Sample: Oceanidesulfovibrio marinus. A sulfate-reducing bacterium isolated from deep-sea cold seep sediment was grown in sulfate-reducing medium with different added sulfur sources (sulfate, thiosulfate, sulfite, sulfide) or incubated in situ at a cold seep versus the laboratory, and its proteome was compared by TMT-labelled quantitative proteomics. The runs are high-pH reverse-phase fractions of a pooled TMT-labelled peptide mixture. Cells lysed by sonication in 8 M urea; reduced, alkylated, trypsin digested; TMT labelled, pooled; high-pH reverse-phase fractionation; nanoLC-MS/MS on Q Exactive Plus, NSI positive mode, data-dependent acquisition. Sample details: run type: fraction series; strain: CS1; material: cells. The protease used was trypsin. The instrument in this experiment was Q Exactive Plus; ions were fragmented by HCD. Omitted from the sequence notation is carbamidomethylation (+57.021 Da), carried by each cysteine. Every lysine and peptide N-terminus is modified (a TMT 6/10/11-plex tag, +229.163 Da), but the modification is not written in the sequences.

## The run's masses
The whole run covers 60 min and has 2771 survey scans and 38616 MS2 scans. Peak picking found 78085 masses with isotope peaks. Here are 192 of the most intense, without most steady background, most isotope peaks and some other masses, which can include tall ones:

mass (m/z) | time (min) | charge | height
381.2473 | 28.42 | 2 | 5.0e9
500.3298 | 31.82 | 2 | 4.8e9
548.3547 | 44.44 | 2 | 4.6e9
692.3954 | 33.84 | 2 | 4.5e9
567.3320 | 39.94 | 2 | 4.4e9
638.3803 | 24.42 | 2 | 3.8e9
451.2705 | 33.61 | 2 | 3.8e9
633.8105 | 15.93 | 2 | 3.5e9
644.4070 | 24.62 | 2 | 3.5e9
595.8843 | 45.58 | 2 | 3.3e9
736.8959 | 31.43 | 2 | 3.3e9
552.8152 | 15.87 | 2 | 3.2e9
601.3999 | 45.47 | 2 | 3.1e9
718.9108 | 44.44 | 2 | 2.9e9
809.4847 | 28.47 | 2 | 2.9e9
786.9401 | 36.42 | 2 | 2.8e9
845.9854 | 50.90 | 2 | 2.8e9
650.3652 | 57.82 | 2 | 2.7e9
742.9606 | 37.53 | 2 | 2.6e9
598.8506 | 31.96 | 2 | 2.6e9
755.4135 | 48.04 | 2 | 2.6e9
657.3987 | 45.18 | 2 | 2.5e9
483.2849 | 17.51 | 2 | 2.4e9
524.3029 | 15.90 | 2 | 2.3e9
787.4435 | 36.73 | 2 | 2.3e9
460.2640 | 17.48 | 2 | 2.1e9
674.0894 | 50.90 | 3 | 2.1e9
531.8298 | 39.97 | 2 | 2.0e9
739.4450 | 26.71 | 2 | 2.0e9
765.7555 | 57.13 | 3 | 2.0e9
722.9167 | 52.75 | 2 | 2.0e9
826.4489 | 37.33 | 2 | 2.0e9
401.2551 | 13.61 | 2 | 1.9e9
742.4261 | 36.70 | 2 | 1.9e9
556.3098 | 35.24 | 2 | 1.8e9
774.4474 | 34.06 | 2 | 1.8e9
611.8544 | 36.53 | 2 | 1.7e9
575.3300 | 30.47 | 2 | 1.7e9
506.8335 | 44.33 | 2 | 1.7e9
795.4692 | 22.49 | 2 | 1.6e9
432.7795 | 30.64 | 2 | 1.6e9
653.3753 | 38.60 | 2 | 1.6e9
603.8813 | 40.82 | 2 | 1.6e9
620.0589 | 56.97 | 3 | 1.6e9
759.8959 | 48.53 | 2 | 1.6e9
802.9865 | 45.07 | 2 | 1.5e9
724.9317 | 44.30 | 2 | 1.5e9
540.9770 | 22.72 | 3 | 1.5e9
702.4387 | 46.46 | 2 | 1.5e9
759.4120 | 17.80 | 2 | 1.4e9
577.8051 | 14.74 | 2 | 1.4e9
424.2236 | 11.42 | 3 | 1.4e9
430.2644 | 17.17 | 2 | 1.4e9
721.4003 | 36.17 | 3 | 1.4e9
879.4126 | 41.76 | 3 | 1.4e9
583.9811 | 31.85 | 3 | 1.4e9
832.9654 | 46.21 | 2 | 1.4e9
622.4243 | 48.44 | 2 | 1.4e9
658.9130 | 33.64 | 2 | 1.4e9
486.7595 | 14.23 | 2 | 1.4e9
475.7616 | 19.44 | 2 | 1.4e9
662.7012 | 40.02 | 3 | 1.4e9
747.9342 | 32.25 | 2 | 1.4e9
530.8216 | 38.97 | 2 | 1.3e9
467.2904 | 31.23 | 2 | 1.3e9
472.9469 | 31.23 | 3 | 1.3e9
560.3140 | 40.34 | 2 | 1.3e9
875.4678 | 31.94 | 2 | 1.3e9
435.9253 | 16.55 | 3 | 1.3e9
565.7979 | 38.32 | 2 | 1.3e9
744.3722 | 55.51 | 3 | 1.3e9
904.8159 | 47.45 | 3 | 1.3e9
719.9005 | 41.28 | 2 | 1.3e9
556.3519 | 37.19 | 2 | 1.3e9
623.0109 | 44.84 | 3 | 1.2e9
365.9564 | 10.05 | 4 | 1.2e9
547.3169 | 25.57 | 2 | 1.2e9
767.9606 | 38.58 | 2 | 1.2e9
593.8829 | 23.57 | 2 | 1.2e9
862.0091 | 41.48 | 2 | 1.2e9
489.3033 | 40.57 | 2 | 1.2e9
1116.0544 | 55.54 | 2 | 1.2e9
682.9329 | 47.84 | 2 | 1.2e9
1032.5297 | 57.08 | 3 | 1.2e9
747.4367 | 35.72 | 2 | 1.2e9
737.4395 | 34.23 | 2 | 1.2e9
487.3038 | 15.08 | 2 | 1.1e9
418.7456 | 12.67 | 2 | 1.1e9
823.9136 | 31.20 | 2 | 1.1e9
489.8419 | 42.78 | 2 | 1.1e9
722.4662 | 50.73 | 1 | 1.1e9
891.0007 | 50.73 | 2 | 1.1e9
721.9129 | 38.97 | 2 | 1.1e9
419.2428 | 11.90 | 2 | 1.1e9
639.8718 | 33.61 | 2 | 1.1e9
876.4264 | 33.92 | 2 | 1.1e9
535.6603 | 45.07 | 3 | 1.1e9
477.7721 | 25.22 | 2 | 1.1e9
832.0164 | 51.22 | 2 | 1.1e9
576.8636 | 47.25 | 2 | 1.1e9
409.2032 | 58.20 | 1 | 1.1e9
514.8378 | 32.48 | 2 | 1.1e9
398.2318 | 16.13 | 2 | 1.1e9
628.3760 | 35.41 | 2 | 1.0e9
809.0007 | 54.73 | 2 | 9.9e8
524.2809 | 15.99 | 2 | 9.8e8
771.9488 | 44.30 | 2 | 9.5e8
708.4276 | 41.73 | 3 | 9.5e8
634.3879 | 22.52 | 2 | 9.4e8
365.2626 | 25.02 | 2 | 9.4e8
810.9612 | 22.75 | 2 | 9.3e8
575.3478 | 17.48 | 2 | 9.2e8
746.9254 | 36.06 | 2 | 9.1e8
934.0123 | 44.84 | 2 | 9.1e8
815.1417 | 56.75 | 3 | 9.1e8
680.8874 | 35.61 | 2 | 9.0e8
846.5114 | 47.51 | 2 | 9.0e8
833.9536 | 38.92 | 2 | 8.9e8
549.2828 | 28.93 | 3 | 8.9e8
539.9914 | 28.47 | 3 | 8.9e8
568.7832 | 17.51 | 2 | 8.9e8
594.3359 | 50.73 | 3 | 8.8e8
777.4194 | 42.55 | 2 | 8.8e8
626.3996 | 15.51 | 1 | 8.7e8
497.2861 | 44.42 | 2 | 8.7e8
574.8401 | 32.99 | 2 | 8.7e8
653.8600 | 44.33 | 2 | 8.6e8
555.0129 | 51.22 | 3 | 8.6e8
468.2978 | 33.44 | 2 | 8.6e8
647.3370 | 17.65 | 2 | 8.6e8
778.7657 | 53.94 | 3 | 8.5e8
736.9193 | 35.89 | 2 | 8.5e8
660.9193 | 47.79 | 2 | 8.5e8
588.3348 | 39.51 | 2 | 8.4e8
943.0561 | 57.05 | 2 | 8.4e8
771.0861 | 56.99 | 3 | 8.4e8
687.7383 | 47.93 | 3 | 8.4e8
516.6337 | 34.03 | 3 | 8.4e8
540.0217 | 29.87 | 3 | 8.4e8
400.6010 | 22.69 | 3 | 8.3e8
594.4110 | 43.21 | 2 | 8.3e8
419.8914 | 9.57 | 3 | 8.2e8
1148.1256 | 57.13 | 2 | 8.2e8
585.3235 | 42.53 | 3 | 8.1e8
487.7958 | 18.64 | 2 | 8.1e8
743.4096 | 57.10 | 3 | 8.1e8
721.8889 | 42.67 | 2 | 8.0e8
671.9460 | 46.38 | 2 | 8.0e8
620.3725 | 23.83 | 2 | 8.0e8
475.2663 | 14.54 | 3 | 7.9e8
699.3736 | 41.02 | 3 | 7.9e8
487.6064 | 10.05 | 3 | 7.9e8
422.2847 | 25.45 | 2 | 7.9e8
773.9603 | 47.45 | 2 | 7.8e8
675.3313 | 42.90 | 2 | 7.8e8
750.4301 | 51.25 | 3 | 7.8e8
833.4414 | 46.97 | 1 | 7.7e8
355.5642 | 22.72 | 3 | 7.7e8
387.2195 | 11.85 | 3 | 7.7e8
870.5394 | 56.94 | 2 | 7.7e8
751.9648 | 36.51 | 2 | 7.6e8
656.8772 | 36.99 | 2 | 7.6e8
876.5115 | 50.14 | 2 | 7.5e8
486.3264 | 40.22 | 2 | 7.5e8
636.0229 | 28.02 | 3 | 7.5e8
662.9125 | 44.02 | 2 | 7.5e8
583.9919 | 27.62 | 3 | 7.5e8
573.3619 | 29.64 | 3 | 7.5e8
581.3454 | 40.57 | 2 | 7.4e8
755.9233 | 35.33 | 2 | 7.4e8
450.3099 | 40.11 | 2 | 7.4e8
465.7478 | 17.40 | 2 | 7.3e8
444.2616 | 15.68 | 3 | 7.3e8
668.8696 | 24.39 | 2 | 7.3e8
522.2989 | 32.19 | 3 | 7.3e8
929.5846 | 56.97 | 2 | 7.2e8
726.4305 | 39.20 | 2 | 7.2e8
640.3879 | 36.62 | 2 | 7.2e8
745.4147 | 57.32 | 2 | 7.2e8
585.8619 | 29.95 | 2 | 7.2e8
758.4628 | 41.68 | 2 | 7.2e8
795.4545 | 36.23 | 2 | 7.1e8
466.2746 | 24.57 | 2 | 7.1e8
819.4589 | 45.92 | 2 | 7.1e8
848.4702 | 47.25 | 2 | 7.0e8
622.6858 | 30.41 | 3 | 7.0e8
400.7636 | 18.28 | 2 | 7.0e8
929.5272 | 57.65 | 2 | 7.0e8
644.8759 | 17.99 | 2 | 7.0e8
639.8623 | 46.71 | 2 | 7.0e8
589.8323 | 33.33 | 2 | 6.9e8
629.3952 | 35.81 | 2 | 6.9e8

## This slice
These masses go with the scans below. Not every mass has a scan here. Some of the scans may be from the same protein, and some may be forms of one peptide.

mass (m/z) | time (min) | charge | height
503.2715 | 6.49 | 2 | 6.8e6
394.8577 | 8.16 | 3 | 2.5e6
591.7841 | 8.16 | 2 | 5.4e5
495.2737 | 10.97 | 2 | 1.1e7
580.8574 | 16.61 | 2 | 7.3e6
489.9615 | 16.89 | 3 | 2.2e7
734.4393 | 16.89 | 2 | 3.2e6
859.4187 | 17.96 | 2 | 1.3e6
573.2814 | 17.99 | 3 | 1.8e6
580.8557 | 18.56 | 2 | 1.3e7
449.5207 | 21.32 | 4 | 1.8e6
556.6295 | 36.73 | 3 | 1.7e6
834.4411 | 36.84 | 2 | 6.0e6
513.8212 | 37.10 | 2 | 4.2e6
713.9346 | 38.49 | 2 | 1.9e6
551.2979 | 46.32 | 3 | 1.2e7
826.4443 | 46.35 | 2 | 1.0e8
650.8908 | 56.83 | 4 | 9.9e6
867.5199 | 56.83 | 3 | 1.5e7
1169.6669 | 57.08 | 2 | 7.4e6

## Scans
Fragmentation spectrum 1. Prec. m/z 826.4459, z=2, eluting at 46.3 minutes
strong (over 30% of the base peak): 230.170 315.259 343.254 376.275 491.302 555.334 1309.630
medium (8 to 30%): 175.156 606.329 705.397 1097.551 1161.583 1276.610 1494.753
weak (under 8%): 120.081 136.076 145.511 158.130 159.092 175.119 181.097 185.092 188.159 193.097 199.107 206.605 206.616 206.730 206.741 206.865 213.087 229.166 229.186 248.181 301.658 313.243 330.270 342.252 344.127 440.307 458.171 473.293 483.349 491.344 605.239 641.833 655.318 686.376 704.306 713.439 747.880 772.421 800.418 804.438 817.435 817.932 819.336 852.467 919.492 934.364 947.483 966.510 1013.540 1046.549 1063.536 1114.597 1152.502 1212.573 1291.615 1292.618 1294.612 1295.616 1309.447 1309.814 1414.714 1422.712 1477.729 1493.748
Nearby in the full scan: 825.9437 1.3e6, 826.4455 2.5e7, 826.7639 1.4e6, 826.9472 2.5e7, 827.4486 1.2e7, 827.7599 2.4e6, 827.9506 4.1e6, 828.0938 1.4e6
Top hit: LPDMNFVDDK (99%)
Source protein: Haloacid dehalogenase-like hydrolase (E8L03_07200, A0ABX6NFB5)
Assignments: 343.254 [b1]; 230.170 [intact tag]; 376.275 [y1]; 315.259 [a1]; 1309.630 [y9]; 491.302 [y2]; 555.334 [b3]; 606.329 [y3]; 1097.551 [y7]; 1276.610 [b9]; 1161.583 [b8]; 705.397 [y4]; 817.932 [p-NH3++]; 655.318 [y9++]; 852.467 [y5]; 966.510 [y6]; 213.087 [PD internal]; 800.418 [b5]; 772.421 [a5]; 817.435 [p-H2O++]; 947.483 [b6]; 1046.549 [b7]; 686.376 [b4]; 605.239 [PDMNF internal]; 344.127 [PDM internal]; 458.171 [PDMN internal]; 120.081 [imm. F]; 1292.618 [y9-H2O isotope]; 1212.573 [y8]; 440.307 [b2]; 1291.615 [y9-H2O]; 473.293 [y2-H2O]; 919.492 [a6]; 704.306 [PDMNFV internal]; 185.092 [PD-CO internal]

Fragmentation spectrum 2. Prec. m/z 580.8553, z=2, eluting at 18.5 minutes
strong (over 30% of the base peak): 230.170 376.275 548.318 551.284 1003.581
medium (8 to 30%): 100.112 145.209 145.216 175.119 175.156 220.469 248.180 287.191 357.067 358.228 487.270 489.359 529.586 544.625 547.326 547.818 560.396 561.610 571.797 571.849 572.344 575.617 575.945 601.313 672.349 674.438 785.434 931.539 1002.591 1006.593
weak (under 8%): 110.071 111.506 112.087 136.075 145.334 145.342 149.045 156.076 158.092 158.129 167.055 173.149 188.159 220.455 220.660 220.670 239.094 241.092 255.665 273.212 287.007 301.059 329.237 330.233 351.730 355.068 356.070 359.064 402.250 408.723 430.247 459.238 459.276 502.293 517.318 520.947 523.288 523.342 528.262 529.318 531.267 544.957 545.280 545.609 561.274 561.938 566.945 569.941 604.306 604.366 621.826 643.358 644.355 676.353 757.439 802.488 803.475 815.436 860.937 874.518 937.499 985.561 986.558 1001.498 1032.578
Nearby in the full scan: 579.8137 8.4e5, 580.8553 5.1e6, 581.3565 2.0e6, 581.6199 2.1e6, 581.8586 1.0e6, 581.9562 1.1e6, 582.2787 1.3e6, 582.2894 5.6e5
Top hit: GAENALK (99%)
Source protein: Haloacid dehalogenase-like hydrolase (E8L03_07200, A0ABX6NFB5)
Assignments: 230.170 [intact tag]; 376.275 [y1]; 572.344 [p-NH3++]; 487.270 [b3]; 672.349 [b5]; 785.434 [b6]; 674.438 [y4]; 287.191 [b1]; 571.849 [p-H2O++]; 358.228 [b2]; 489.359 [y2]; 601.313 [b4]; 560.396 [y3]; 803.475 [y5]; 330.233 [a2]; 644.355 [a5]; 459.276 [a3]; 874.518 [y6]; 757.439 [a6]

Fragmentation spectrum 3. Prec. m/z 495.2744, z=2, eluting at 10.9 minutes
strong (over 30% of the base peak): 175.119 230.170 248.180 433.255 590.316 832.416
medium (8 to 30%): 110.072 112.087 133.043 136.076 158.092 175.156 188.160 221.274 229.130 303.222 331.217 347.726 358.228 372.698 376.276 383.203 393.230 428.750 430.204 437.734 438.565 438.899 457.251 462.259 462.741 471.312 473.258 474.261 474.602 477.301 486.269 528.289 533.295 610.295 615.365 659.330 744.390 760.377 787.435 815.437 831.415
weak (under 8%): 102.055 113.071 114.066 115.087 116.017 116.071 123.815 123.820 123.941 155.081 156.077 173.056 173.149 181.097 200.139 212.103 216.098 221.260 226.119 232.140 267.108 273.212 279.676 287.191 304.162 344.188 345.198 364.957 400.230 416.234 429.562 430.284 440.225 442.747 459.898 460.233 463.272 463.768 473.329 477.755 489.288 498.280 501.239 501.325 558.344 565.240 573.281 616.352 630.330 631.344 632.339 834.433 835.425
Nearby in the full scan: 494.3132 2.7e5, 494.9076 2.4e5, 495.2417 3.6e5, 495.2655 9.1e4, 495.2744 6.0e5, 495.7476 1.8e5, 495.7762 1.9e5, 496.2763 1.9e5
Top hit: TMAGPGAR (99%)
Source protein: Haloacid dehalogenase-like hydrolase (E8L03_07200, A0ABX6NFB5)
Assignments: 175.119 [y1]; 230.170 [intact tag]; 590.316 [b4]; 486.269 [p-H2O++]; 744.390 [b6]; 331.217 [b1]; 158.092 [y1-NH3]; 659.330 [y7]; 533.295 [b3]; 383.203 [y4-NH3]; 112.087 [imm. R-NH3]; 528.289 [y6]; 462.259 [b2]; 457.251 [y5]; 303.222 [a1]; 229.130 [y5++]; 400.230 [y4]; 226.119 [AGP internal]; 440.225 [y5-NH3]; 212.103 [GPG internal]

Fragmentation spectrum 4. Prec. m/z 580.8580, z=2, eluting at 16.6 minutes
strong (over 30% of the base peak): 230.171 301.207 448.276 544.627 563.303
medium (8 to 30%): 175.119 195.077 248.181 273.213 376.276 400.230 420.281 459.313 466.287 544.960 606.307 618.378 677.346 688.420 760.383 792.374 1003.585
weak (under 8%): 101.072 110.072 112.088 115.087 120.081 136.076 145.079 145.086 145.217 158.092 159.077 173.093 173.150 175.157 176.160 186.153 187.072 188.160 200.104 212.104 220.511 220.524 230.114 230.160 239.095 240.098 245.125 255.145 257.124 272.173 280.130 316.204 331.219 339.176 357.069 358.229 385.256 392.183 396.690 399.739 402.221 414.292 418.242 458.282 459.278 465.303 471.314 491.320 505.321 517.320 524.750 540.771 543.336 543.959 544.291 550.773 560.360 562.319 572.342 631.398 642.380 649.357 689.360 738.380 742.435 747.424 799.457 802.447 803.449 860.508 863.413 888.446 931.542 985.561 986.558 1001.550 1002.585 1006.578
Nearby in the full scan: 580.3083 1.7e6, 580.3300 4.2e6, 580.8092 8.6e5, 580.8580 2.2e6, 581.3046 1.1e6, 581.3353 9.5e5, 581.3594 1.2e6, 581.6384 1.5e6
Top hit: ALEGGQK (95%)
Source protein: Haloacid dehalogenase-like hydrolase (E8L03_07200, A0ABX6NFB5)
Assignments: 230.171 [intact tag]; 301.207 [b1]; 273.213 [a1]; 376.276 [y1]; 618.378 [y4]; 414.292 [b2]; 101.072 [imm. Q]; 543.336 [b3]; 860.508 [y6]; 747.424 [y5]; 572.342 [p-NH3++]
Likely interfering peptide: QLAAEGVSR, 2+, precursor 580.33. Ions: 175.119 [y1]; 418.242 [y4]; 471.314 [b2]; 689.360 [y7]; 742.435 [b5]; 799.457 [b6]; 802.447 [y8]

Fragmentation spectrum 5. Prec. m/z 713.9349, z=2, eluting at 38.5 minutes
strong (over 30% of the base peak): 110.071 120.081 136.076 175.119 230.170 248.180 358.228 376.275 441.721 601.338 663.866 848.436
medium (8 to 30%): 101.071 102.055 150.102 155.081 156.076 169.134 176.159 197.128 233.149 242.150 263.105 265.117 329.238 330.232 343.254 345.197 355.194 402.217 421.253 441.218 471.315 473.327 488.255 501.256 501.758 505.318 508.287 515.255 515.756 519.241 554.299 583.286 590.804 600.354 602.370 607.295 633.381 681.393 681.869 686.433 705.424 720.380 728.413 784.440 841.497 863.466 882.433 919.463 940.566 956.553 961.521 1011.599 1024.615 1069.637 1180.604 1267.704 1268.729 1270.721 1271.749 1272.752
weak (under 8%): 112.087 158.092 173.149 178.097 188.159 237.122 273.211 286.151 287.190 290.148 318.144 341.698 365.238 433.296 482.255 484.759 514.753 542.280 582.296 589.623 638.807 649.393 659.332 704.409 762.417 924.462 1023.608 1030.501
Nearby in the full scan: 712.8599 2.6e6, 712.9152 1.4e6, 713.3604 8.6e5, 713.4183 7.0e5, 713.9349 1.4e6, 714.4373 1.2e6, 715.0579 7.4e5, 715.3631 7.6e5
Top hit: QIEQLVALQR (90%)
Source protein: C4-type zinc ribbon domain-containing protein (DQK91_07110, A0A6P1ZM74)
Assignments: 230.170 [intact tag]; 175.119 [y1]; 358.228 [b1]; 1069.637 [y9]; 600.354 [b3]; 101.071 [imm. Q]; 705.424 [p-NH3++]; 471.315 [b2]; 330.232 [a1]; 841.497 [b5]; 728.413 [b4]; 940.566 [b6]; 956.553 [y8]; 102.055 [imm. E]; 1011.599 [b7]; 286.151 [y2-NH3]; 112.087 [imm. R-NH3]; 158.092 [y1-NH3]

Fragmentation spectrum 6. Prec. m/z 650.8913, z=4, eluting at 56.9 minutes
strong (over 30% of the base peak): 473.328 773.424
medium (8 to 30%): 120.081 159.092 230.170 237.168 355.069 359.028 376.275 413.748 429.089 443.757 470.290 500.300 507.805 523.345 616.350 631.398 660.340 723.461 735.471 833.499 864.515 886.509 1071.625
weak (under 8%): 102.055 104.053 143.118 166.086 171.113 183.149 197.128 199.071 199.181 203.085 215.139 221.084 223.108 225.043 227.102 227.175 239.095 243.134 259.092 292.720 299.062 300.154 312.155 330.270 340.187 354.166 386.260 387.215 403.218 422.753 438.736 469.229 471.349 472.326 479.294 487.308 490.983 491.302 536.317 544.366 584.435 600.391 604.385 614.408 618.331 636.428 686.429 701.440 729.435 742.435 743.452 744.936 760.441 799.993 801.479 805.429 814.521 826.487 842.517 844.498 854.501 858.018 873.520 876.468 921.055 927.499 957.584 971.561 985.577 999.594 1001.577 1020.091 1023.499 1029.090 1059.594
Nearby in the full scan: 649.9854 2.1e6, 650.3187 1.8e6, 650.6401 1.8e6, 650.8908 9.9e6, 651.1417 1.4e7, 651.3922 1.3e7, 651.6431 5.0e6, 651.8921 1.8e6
Top hit: VDSEIILLKEELESAPK (99%)
Source protein: C4-type zinc ribbon domain-containing protein (DQK91_07110, A0A6P1ZM74)
Assignments: 473.328 [y2]; 773.424 [b5]; 237.168 [y2++]; 376.275 [y1]; 886.509 [b6]; 660.340 [b4]; 735.471 [b9++]; 864.515 [b11++]; 230.170 [intact tag]; 616.350 [KEE internal]; 631.398 [y4]; 471.349 [LK internal]; 729.435 [LKEE internal]; 487.308 [KE internal]; 744.936 [y9++]; 760.441 [y5]; 799.993 [b10++]; 801.479 [y10++]; 999.594 [b7]; 858.018 [y11++]; 243.134 [EI internal]; 985.577 [b13++]; 584.435 [LLK internal]; 921.055 [b12++]; 102.055 [imm. E]; 544.366 [y3]; 1020.091 [b14-H2O++]; 227.175 [II internal]; 600.391 [LKE internal]; 873.520 [y6]; 259.092 [EE internal]; 215.139 [EI-CO internal]; 742.435 [y5-H2O]; 199.181 [II-CO internal]; 1029.090 [b14++]

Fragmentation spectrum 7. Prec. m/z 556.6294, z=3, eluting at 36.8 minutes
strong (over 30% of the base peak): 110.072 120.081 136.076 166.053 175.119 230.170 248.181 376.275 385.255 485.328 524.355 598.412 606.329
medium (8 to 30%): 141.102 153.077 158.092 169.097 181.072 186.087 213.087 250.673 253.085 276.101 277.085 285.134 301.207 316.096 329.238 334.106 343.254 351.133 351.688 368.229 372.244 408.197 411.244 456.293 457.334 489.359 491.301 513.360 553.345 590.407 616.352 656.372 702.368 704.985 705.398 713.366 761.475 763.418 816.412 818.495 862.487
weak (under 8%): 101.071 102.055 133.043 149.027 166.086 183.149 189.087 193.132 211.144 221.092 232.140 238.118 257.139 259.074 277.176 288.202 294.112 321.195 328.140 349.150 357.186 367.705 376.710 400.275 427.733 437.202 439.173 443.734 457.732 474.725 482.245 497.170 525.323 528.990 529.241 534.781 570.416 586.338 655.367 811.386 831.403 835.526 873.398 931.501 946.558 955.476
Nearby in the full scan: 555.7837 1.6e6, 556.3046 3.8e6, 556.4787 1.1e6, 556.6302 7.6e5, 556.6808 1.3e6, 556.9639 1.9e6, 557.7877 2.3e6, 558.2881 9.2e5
Relative to scan 1, the neutral mass is about 15.99 Da heavier. Recurring here: scan 1's b1, y1, y2, y3 and y4. Moved by the same mass: that scan's b4 to 702.368, b5 to 816.412.
Top hit: LPDM(+15.99)NFVDDK (99%)
Source protein: Haloacid dehalogenase-like hydrolase (E8L03_07200, A0ABX6NFB5)
Assignments: 120.081 [imm. F]; 230.170 [intact tag]; 376.275 [y1]; 606.329 [y3]; 343.254 [b1]; 705.398 [y4]; 816.412 [b5]; 491.301 [y2]; 702.368 [b4]

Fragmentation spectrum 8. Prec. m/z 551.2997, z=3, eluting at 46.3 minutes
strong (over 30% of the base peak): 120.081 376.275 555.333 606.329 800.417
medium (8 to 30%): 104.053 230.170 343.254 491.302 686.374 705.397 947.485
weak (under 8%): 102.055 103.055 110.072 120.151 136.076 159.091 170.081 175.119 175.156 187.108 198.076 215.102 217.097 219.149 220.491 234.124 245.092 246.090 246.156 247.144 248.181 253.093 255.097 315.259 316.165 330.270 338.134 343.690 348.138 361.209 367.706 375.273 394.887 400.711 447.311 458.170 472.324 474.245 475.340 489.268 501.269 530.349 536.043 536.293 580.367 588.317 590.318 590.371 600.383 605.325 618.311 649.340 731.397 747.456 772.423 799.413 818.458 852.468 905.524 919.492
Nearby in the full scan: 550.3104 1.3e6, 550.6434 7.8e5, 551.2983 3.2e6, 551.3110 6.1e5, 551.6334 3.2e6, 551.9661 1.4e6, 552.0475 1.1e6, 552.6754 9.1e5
The same neutral mass as scan 1, at another charge and at about the same time. Recurring here: scan 1's b4, b5, b6, y1, y2, y3, y4 and y5.
Top hit: LPDMNFVDDK (99%)
Source protein: Haloacid dehalogenase-like hydrolase (E8L03_07200, A0ABX6NFB5)
Assignments: 120.081 [imm. F]; 606.329 [y3]; 800.417 [b5]; 376.275 [y1]; 555.333 [b3]; 491.302 [y2]; 705.397 [y4]; 230.170 [intact tag]; 686.374 [b4]; 343.254 [b1]; 104.053 [imm. M]; 947.485 [b6]; 219.149 [FV-CO internal]; 919.492 [a6]; 772.423 [a5]; 588.317 [y3-H2O]; 246.090 [MN internal]; 315.259 [a1]; 852.468 [y5]; 215.102 [VD internal]; 458.170 [PDMN internal]; 187.108 [VD-CO internal]; 247.144 [FV internal]; 246.156 [y2++]

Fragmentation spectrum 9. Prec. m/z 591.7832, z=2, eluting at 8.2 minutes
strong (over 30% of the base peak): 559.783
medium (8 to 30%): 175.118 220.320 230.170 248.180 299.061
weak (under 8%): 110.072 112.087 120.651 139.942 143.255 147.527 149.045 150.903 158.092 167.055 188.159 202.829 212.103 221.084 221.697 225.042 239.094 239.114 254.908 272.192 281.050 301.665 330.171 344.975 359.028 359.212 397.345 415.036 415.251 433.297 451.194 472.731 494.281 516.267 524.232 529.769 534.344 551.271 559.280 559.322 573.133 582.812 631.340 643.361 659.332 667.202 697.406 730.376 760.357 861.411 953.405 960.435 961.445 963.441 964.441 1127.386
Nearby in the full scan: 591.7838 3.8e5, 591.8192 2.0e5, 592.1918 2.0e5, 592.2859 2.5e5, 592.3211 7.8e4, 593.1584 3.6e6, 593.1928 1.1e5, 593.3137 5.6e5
Top hit: EYHAMM(+15.99)R (85%); or EYHAM(+15.99)MR (5%)
Source protein: C4-type zinc ribbon domain-containing protein (DQK91_07110, A0A6P1ZM74)
Assignments for the first candidate: 559.783 [p-CH4SO++]; 175.118 [y1]; 230.170 [intact tag]; 110.072 [imm. H]; 359.212 [b1]; 760.357 [y6-CH4SO]; 158.092 [y1-NH3]; 659.332 [b3]; 861.411 [b5]; 112.087 [imm. R-NH3]; 494.281 [a2]; 631.340 [a3]; 730.376 [b4]; 524.232 [y4]

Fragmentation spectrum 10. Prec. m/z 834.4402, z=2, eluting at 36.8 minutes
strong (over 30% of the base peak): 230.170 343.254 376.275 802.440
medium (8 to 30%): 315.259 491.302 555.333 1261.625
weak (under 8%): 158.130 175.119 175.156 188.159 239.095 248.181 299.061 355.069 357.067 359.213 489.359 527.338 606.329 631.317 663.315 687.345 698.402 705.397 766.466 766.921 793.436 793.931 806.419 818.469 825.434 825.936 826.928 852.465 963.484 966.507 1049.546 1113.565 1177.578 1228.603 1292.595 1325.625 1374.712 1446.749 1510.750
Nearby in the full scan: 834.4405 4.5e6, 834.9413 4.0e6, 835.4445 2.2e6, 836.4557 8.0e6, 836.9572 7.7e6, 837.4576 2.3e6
The same neutral mass as scan 7, in a different charge state and at about the same time. The peaks in common include scan 7's b1, y1, y2, y3 and y4.
Top hit: LPDM(+15.99)NFVDDK (99%)
Source protein: Haloacid dehalogenase-like hydrolase (E8L03_07200, A0ABX6NFB5)
Assignments: 802.440 [p-CH4SO++]; 343.254 [b1]; 230.170 [intact tag]; 376.275 [y1]; 315.259 [a1]; 491.302 [y2]; 555.333 [b3]; 1261.625 [y9-CH4SO]; 1325.625 [y9]; 606.329 [y3]; 1049.546 [y7-CH4SO]; 705.397 [y4]; 663.315 [y9++]; 1228.603 [b9-CH4SO]; 825.936 [p-H2O++ isotope]; 825.434 [p-H2O++]; 631.317 [y9-CH4SO++]; 1177.578 [b8]; 852.465 [y5]; 1292.595 [b9]; 966.507 [y6]; 527.338 [a3]; 963.484 [b6]

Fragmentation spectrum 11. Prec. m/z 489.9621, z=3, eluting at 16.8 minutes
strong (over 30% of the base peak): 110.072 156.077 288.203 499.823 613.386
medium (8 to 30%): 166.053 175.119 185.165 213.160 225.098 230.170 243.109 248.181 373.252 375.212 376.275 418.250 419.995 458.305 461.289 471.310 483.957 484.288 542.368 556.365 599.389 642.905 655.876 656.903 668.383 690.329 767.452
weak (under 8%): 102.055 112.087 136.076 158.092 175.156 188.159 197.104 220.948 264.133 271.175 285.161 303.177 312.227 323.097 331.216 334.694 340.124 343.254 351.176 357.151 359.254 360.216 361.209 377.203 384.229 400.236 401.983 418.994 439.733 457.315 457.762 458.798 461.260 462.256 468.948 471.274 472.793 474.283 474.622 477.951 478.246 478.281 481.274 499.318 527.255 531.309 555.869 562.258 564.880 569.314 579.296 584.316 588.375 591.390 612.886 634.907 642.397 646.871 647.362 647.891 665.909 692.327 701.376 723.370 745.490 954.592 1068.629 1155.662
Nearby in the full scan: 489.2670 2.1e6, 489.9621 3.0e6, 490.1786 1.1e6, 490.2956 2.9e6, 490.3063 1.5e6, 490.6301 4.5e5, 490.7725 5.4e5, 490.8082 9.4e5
Top hit: TGKPVGINSH (99%)
Source protein: Haloacid dehalogenase-like hydrolase (E8L03_07200, A0ABX6NFB5)
Assignments: 156.077 [y1]; 110.072 [imm. H]; 613.386 [b8++]; 499.823 [b6++]; 656.903 [b9++]; 556.365 [b7++]; 484.288 [p-NH3+++]; 230.170 [intact tag]; 243.109 [y2]; 225.098 [y2-H2O]; 373.252 [b3++]; 471.310 [b5++]; 483.957 [p-H2O+++]; 647.891 [b9-H2O++]; 357.151 [y3]; 331.216 [b1]; 340.124 [y3-NH3]; 481.274 [PVGIN internal]; 527.255 [y5]; 745.490 [b3]; 264.133 [y5++]

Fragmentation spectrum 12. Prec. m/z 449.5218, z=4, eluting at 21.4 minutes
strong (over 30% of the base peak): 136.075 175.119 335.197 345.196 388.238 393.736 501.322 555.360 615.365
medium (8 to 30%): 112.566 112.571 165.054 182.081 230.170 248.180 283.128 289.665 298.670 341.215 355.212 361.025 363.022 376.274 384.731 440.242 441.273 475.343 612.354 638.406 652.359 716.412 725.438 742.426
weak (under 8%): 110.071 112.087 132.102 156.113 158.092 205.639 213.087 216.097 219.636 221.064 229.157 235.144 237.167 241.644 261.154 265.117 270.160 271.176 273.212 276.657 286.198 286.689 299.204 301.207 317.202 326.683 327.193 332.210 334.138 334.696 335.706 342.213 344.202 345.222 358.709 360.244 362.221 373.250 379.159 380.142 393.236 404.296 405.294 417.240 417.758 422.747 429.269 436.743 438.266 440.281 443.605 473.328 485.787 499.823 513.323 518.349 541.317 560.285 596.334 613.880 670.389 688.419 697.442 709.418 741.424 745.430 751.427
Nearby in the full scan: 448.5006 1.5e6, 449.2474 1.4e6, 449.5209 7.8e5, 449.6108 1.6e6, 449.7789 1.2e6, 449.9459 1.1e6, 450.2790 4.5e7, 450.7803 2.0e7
Top hit: no confident match

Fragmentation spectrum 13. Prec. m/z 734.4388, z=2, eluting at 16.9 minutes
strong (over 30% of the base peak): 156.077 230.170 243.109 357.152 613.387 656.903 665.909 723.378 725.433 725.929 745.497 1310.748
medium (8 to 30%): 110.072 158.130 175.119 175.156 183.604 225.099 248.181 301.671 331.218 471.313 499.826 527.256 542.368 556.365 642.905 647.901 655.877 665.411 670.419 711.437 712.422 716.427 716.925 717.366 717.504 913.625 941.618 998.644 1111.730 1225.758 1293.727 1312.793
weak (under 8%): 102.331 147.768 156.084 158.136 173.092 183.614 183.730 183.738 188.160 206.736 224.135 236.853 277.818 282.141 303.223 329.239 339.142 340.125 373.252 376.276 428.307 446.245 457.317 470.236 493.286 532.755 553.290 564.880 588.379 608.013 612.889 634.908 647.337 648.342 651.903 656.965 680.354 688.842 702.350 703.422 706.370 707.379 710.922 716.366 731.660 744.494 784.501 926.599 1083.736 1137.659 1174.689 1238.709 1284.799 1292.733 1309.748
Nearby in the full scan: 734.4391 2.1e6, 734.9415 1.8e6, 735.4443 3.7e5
The same neutral mass as scan 11, in a different charge state and at about the same time. Shared peaks include scan 11's b6++, b7++, b8++, b9++, y1, y2, y3 and y5.
Top hit: TGKPVGINSH (99%)
Source protein: Haloacid dehalogenase-like hydrolase (E8L03_07200, A0ABX6NFB5)
Assignments: 156.077 [y1]; 656.903 [b9++]; 613.387 [b8++]; 725.929 [p-NH3++]; 230.170 [intact tag]; 725.433 [p-H2O++]; 745.497 [b3]; 243.109 [y2]; 723.378 [y7]; 357.152 [y3]; 556.365 [b7++]; 110.072 [imm. H]; 527.256 [y5]; 941.618 [b5]; 471.313 [b5++]; 331.218 [b1]; 1225.758 [b8]; 1111.730 [b7]; 1312.793 [b9]; 225.099 [y2-H2O]; 499.826 [b6++]; 647.901 [b9-H2O++]; 717.504 [a3]; 913.625 [a5]; 998.644 [b6]; 1137.659 [y9]; 340.125 [y3-NH3]; 303.223 [a1]; 470.236 [y4]; 1284.799 [a9]; 339.142 [y3-H2O]

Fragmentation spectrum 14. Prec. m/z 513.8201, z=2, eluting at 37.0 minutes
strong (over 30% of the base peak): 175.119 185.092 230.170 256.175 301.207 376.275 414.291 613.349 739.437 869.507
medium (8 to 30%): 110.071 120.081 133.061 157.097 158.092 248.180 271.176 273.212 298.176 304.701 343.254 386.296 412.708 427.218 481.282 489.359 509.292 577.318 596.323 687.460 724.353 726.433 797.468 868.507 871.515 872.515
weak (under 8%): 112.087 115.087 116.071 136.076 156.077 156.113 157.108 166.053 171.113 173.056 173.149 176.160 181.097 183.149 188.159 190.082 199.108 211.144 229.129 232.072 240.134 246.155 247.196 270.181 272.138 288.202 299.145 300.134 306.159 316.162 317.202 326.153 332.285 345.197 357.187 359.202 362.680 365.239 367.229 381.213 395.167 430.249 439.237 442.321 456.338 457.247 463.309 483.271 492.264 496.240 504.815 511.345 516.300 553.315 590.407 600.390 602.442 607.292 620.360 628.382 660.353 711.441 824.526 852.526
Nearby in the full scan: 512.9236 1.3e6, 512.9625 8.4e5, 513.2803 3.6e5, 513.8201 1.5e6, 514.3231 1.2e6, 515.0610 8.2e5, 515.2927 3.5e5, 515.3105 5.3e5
Top hit: ALPPMLR (95%)
Source protein: Dihydrofolate synthase/folylpolyglutamate synthase (E8L03_10855, A0ABX6NFM5)
Assignments: 175.119 [y1]; 414.291 [b2]; 230.170 [intact tag]; 301.207 [b1]; 613.349 [y5]; 739.437 [b5]; 273.212 [a1]; 271.176 [y2-NH3]; 158.092 [y1-NH3]; 726.433 [y6]; 386.296 [a2]; 596.323 [y5-NH3]; 112.087 [imm. R-NH3]; 439.237 [LPPM internal]; 852.526 [b6]; 504.815 [p-H2O++]; 711.441 [a5]; 511.345 [b3]; 516.300 [y4]; 326.153 [PPM internal]; 288.202 [y2]; 824.526 [a6]; 157.108 [y1-H2O]

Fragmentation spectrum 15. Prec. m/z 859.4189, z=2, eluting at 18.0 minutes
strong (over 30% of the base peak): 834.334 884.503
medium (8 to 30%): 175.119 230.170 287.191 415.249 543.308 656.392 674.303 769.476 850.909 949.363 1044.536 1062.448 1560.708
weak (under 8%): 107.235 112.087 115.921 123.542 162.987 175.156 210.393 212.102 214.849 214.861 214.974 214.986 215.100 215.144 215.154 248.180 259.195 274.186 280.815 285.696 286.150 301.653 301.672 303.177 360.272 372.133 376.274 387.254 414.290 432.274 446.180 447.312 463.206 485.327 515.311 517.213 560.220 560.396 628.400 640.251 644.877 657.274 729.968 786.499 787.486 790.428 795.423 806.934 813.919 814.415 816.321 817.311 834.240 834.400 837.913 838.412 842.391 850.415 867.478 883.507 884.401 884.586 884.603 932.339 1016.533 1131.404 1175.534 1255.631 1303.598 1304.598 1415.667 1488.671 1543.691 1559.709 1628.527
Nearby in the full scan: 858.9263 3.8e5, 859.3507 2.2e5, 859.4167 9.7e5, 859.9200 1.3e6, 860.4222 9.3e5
Top hit: GQQILN(+0.98)CPNCQR (99%)
Source protein: C4-type zinc ribbon domain-containing protein (DQK91_07110, A0A6P1ZM74)
Assignments: 834.334 [y6]; 884.503 [b6]; 543.308 [b3]; 656.392 [b4]; 175.119 [y1]; 850.909 [p-NH3++]; 230.170 [intact tag]; 769.476 [b5]; 674.303 [y5]; 415.249 [b2]; 1044.536 [b7]; 949.363 [y7]; 1062.448 [y8]; 287.191 [b1]; 628.400 [a4]; 817.311 [y6-NH3]; 657.274 [y5-NH3]; 1175.534 [y9]; 387.254 [a2]; 515.311 [a3]; 850.415 [p-H2O++]; 446.180 [y3-NH3]; 1304.598 [y10 isotope]; 286.150 [y2-NH3]; 1016.533 [a7]; 463.206 [y3]; 303.177 [y2]; 1303.598 [y10]; 932.339 [y7-NH3]; 867.478 [b6-NH3]; 212.102 [PN internal]; 1255.631 [b9]; 372.133 [CPN internal]; 560.220 [y4-NH3]; 259.195 [a1]; 112.087 [imm. R-NH3]; 1415.667 [b10]

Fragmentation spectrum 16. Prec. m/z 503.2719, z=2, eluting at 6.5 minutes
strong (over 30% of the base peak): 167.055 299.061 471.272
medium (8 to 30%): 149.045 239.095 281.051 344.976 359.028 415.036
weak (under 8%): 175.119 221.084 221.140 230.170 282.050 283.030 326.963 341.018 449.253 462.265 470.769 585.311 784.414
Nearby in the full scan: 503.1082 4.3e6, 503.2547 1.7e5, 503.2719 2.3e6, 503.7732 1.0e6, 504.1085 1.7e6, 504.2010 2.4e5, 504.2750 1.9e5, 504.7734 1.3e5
Top hit: TM(+15.99)AGPGAR (45%)
Source protein: Haloacid dehalogenase-like hydrolase (E8L03_07200, A0ABX6NFB5), if the peptide is right
Assignments: 471.272 [p-CH4SO++]; 175.119 [y1]; 230.170 [intact tag]

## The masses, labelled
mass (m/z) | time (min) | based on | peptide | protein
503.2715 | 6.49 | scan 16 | TM(+15.99)AGPGAR (only a guess) | Haloacid dehalogenase-like hydrolase (A0ABX6NFB5), if the peptide is right
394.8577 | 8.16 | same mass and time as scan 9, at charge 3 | EYHAMM(+15.99)R (site uncertain) | C4-type zinc ribbon domain-containing protein (A0A6P1ZM74)
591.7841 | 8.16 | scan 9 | EYHAMM(+15.99)R (site uncertain) | C4-type zinc ribbon domain-containing protein (A0A6P1ZM74)
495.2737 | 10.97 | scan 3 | TMAGPGAR | Haloacid dehalogenase-like hydrolase (A0ABX6NFB5)
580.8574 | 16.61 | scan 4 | ALEGGQK | Haloacid dehalogenase-like hydrolase (A0ABX6NFB5)
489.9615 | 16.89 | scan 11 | TGKPVGINSH | Haloacid dehalogenase-like hydrolase (A0ABX6NFB5)
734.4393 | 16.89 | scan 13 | TGKPVGINSH | Haloacid dehalogenase-like hydrolase (A0ABX6NFB5)
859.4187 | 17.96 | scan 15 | GQQILN(+0.98)CPNCQR | C4-type zinc ribbon domain-containing protein (A0A6P1ZM74)
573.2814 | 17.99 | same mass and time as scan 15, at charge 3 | GQQILN(+0.98)CPNCQR | C4-type zinc ribbon domain-containing protein (A0A6P1ZM74)
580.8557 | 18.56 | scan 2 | GAENALK | Haloacid dehalogenase-like hydrolase (A0ABX6NFB5)
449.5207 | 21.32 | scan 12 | no label | -
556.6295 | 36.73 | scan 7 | LPDM(+15.99)NFVDDK | Haloacid dehalogenase-like hydrolase (A0ABX6NFB5)
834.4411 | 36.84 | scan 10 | LPDM(+15.99)NFVDDK | Haloacid dehalogenase-like hydrolase (A0ABX6NFB5)
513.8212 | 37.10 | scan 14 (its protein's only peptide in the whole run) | ALPPMLR | Dihydrofolate synthase/folylpolyglutamate synthase (A0ABX6NFM5) (rests on one peptide)
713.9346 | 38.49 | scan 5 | QIEQLVALQR | C4-type zinc ribbon domain-containing protein (A0A6P1ZM74)
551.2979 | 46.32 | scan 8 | LPDMNFVDDK | Haloacid dehalogenase-like hydrolase (A0ABX6NFB5)
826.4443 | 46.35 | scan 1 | LPDMNFVDDK | Haloacid dehalogenase-like hydrolase (A0ABX6NFB5)
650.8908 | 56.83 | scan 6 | VDSEIILLKEELESAPK | C4-type zinc ribbon domain-containing protein (A0A6P1ZM74)
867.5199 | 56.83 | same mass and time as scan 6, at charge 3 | VDSEIILLKEELESAPK | C4-type zinc ribbon domain-containing protein (A0A6P1ZM74)
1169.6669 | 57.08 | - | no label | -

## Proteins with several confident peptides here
- Scans 1, 2, 3, 4, 7, 8, 10, 11 and 13: 5 peptides of Haloacid dehalogenase-like hydrolase (E8L03_07200, A0ABX6NFB5). These scans cover residues 114-120, 227-246, 268-275 and 294-300 of its 325 residues. Scan 16 may belong here too.
- Scans 5, 6, 9 and 15: 4 peptides of C4-type zinc ribbon domain-containing protein (DQK91_07110, A0A6P1ZM74). These scans cover residues 7-33, 92-98 and 220-231 of its 265 residues.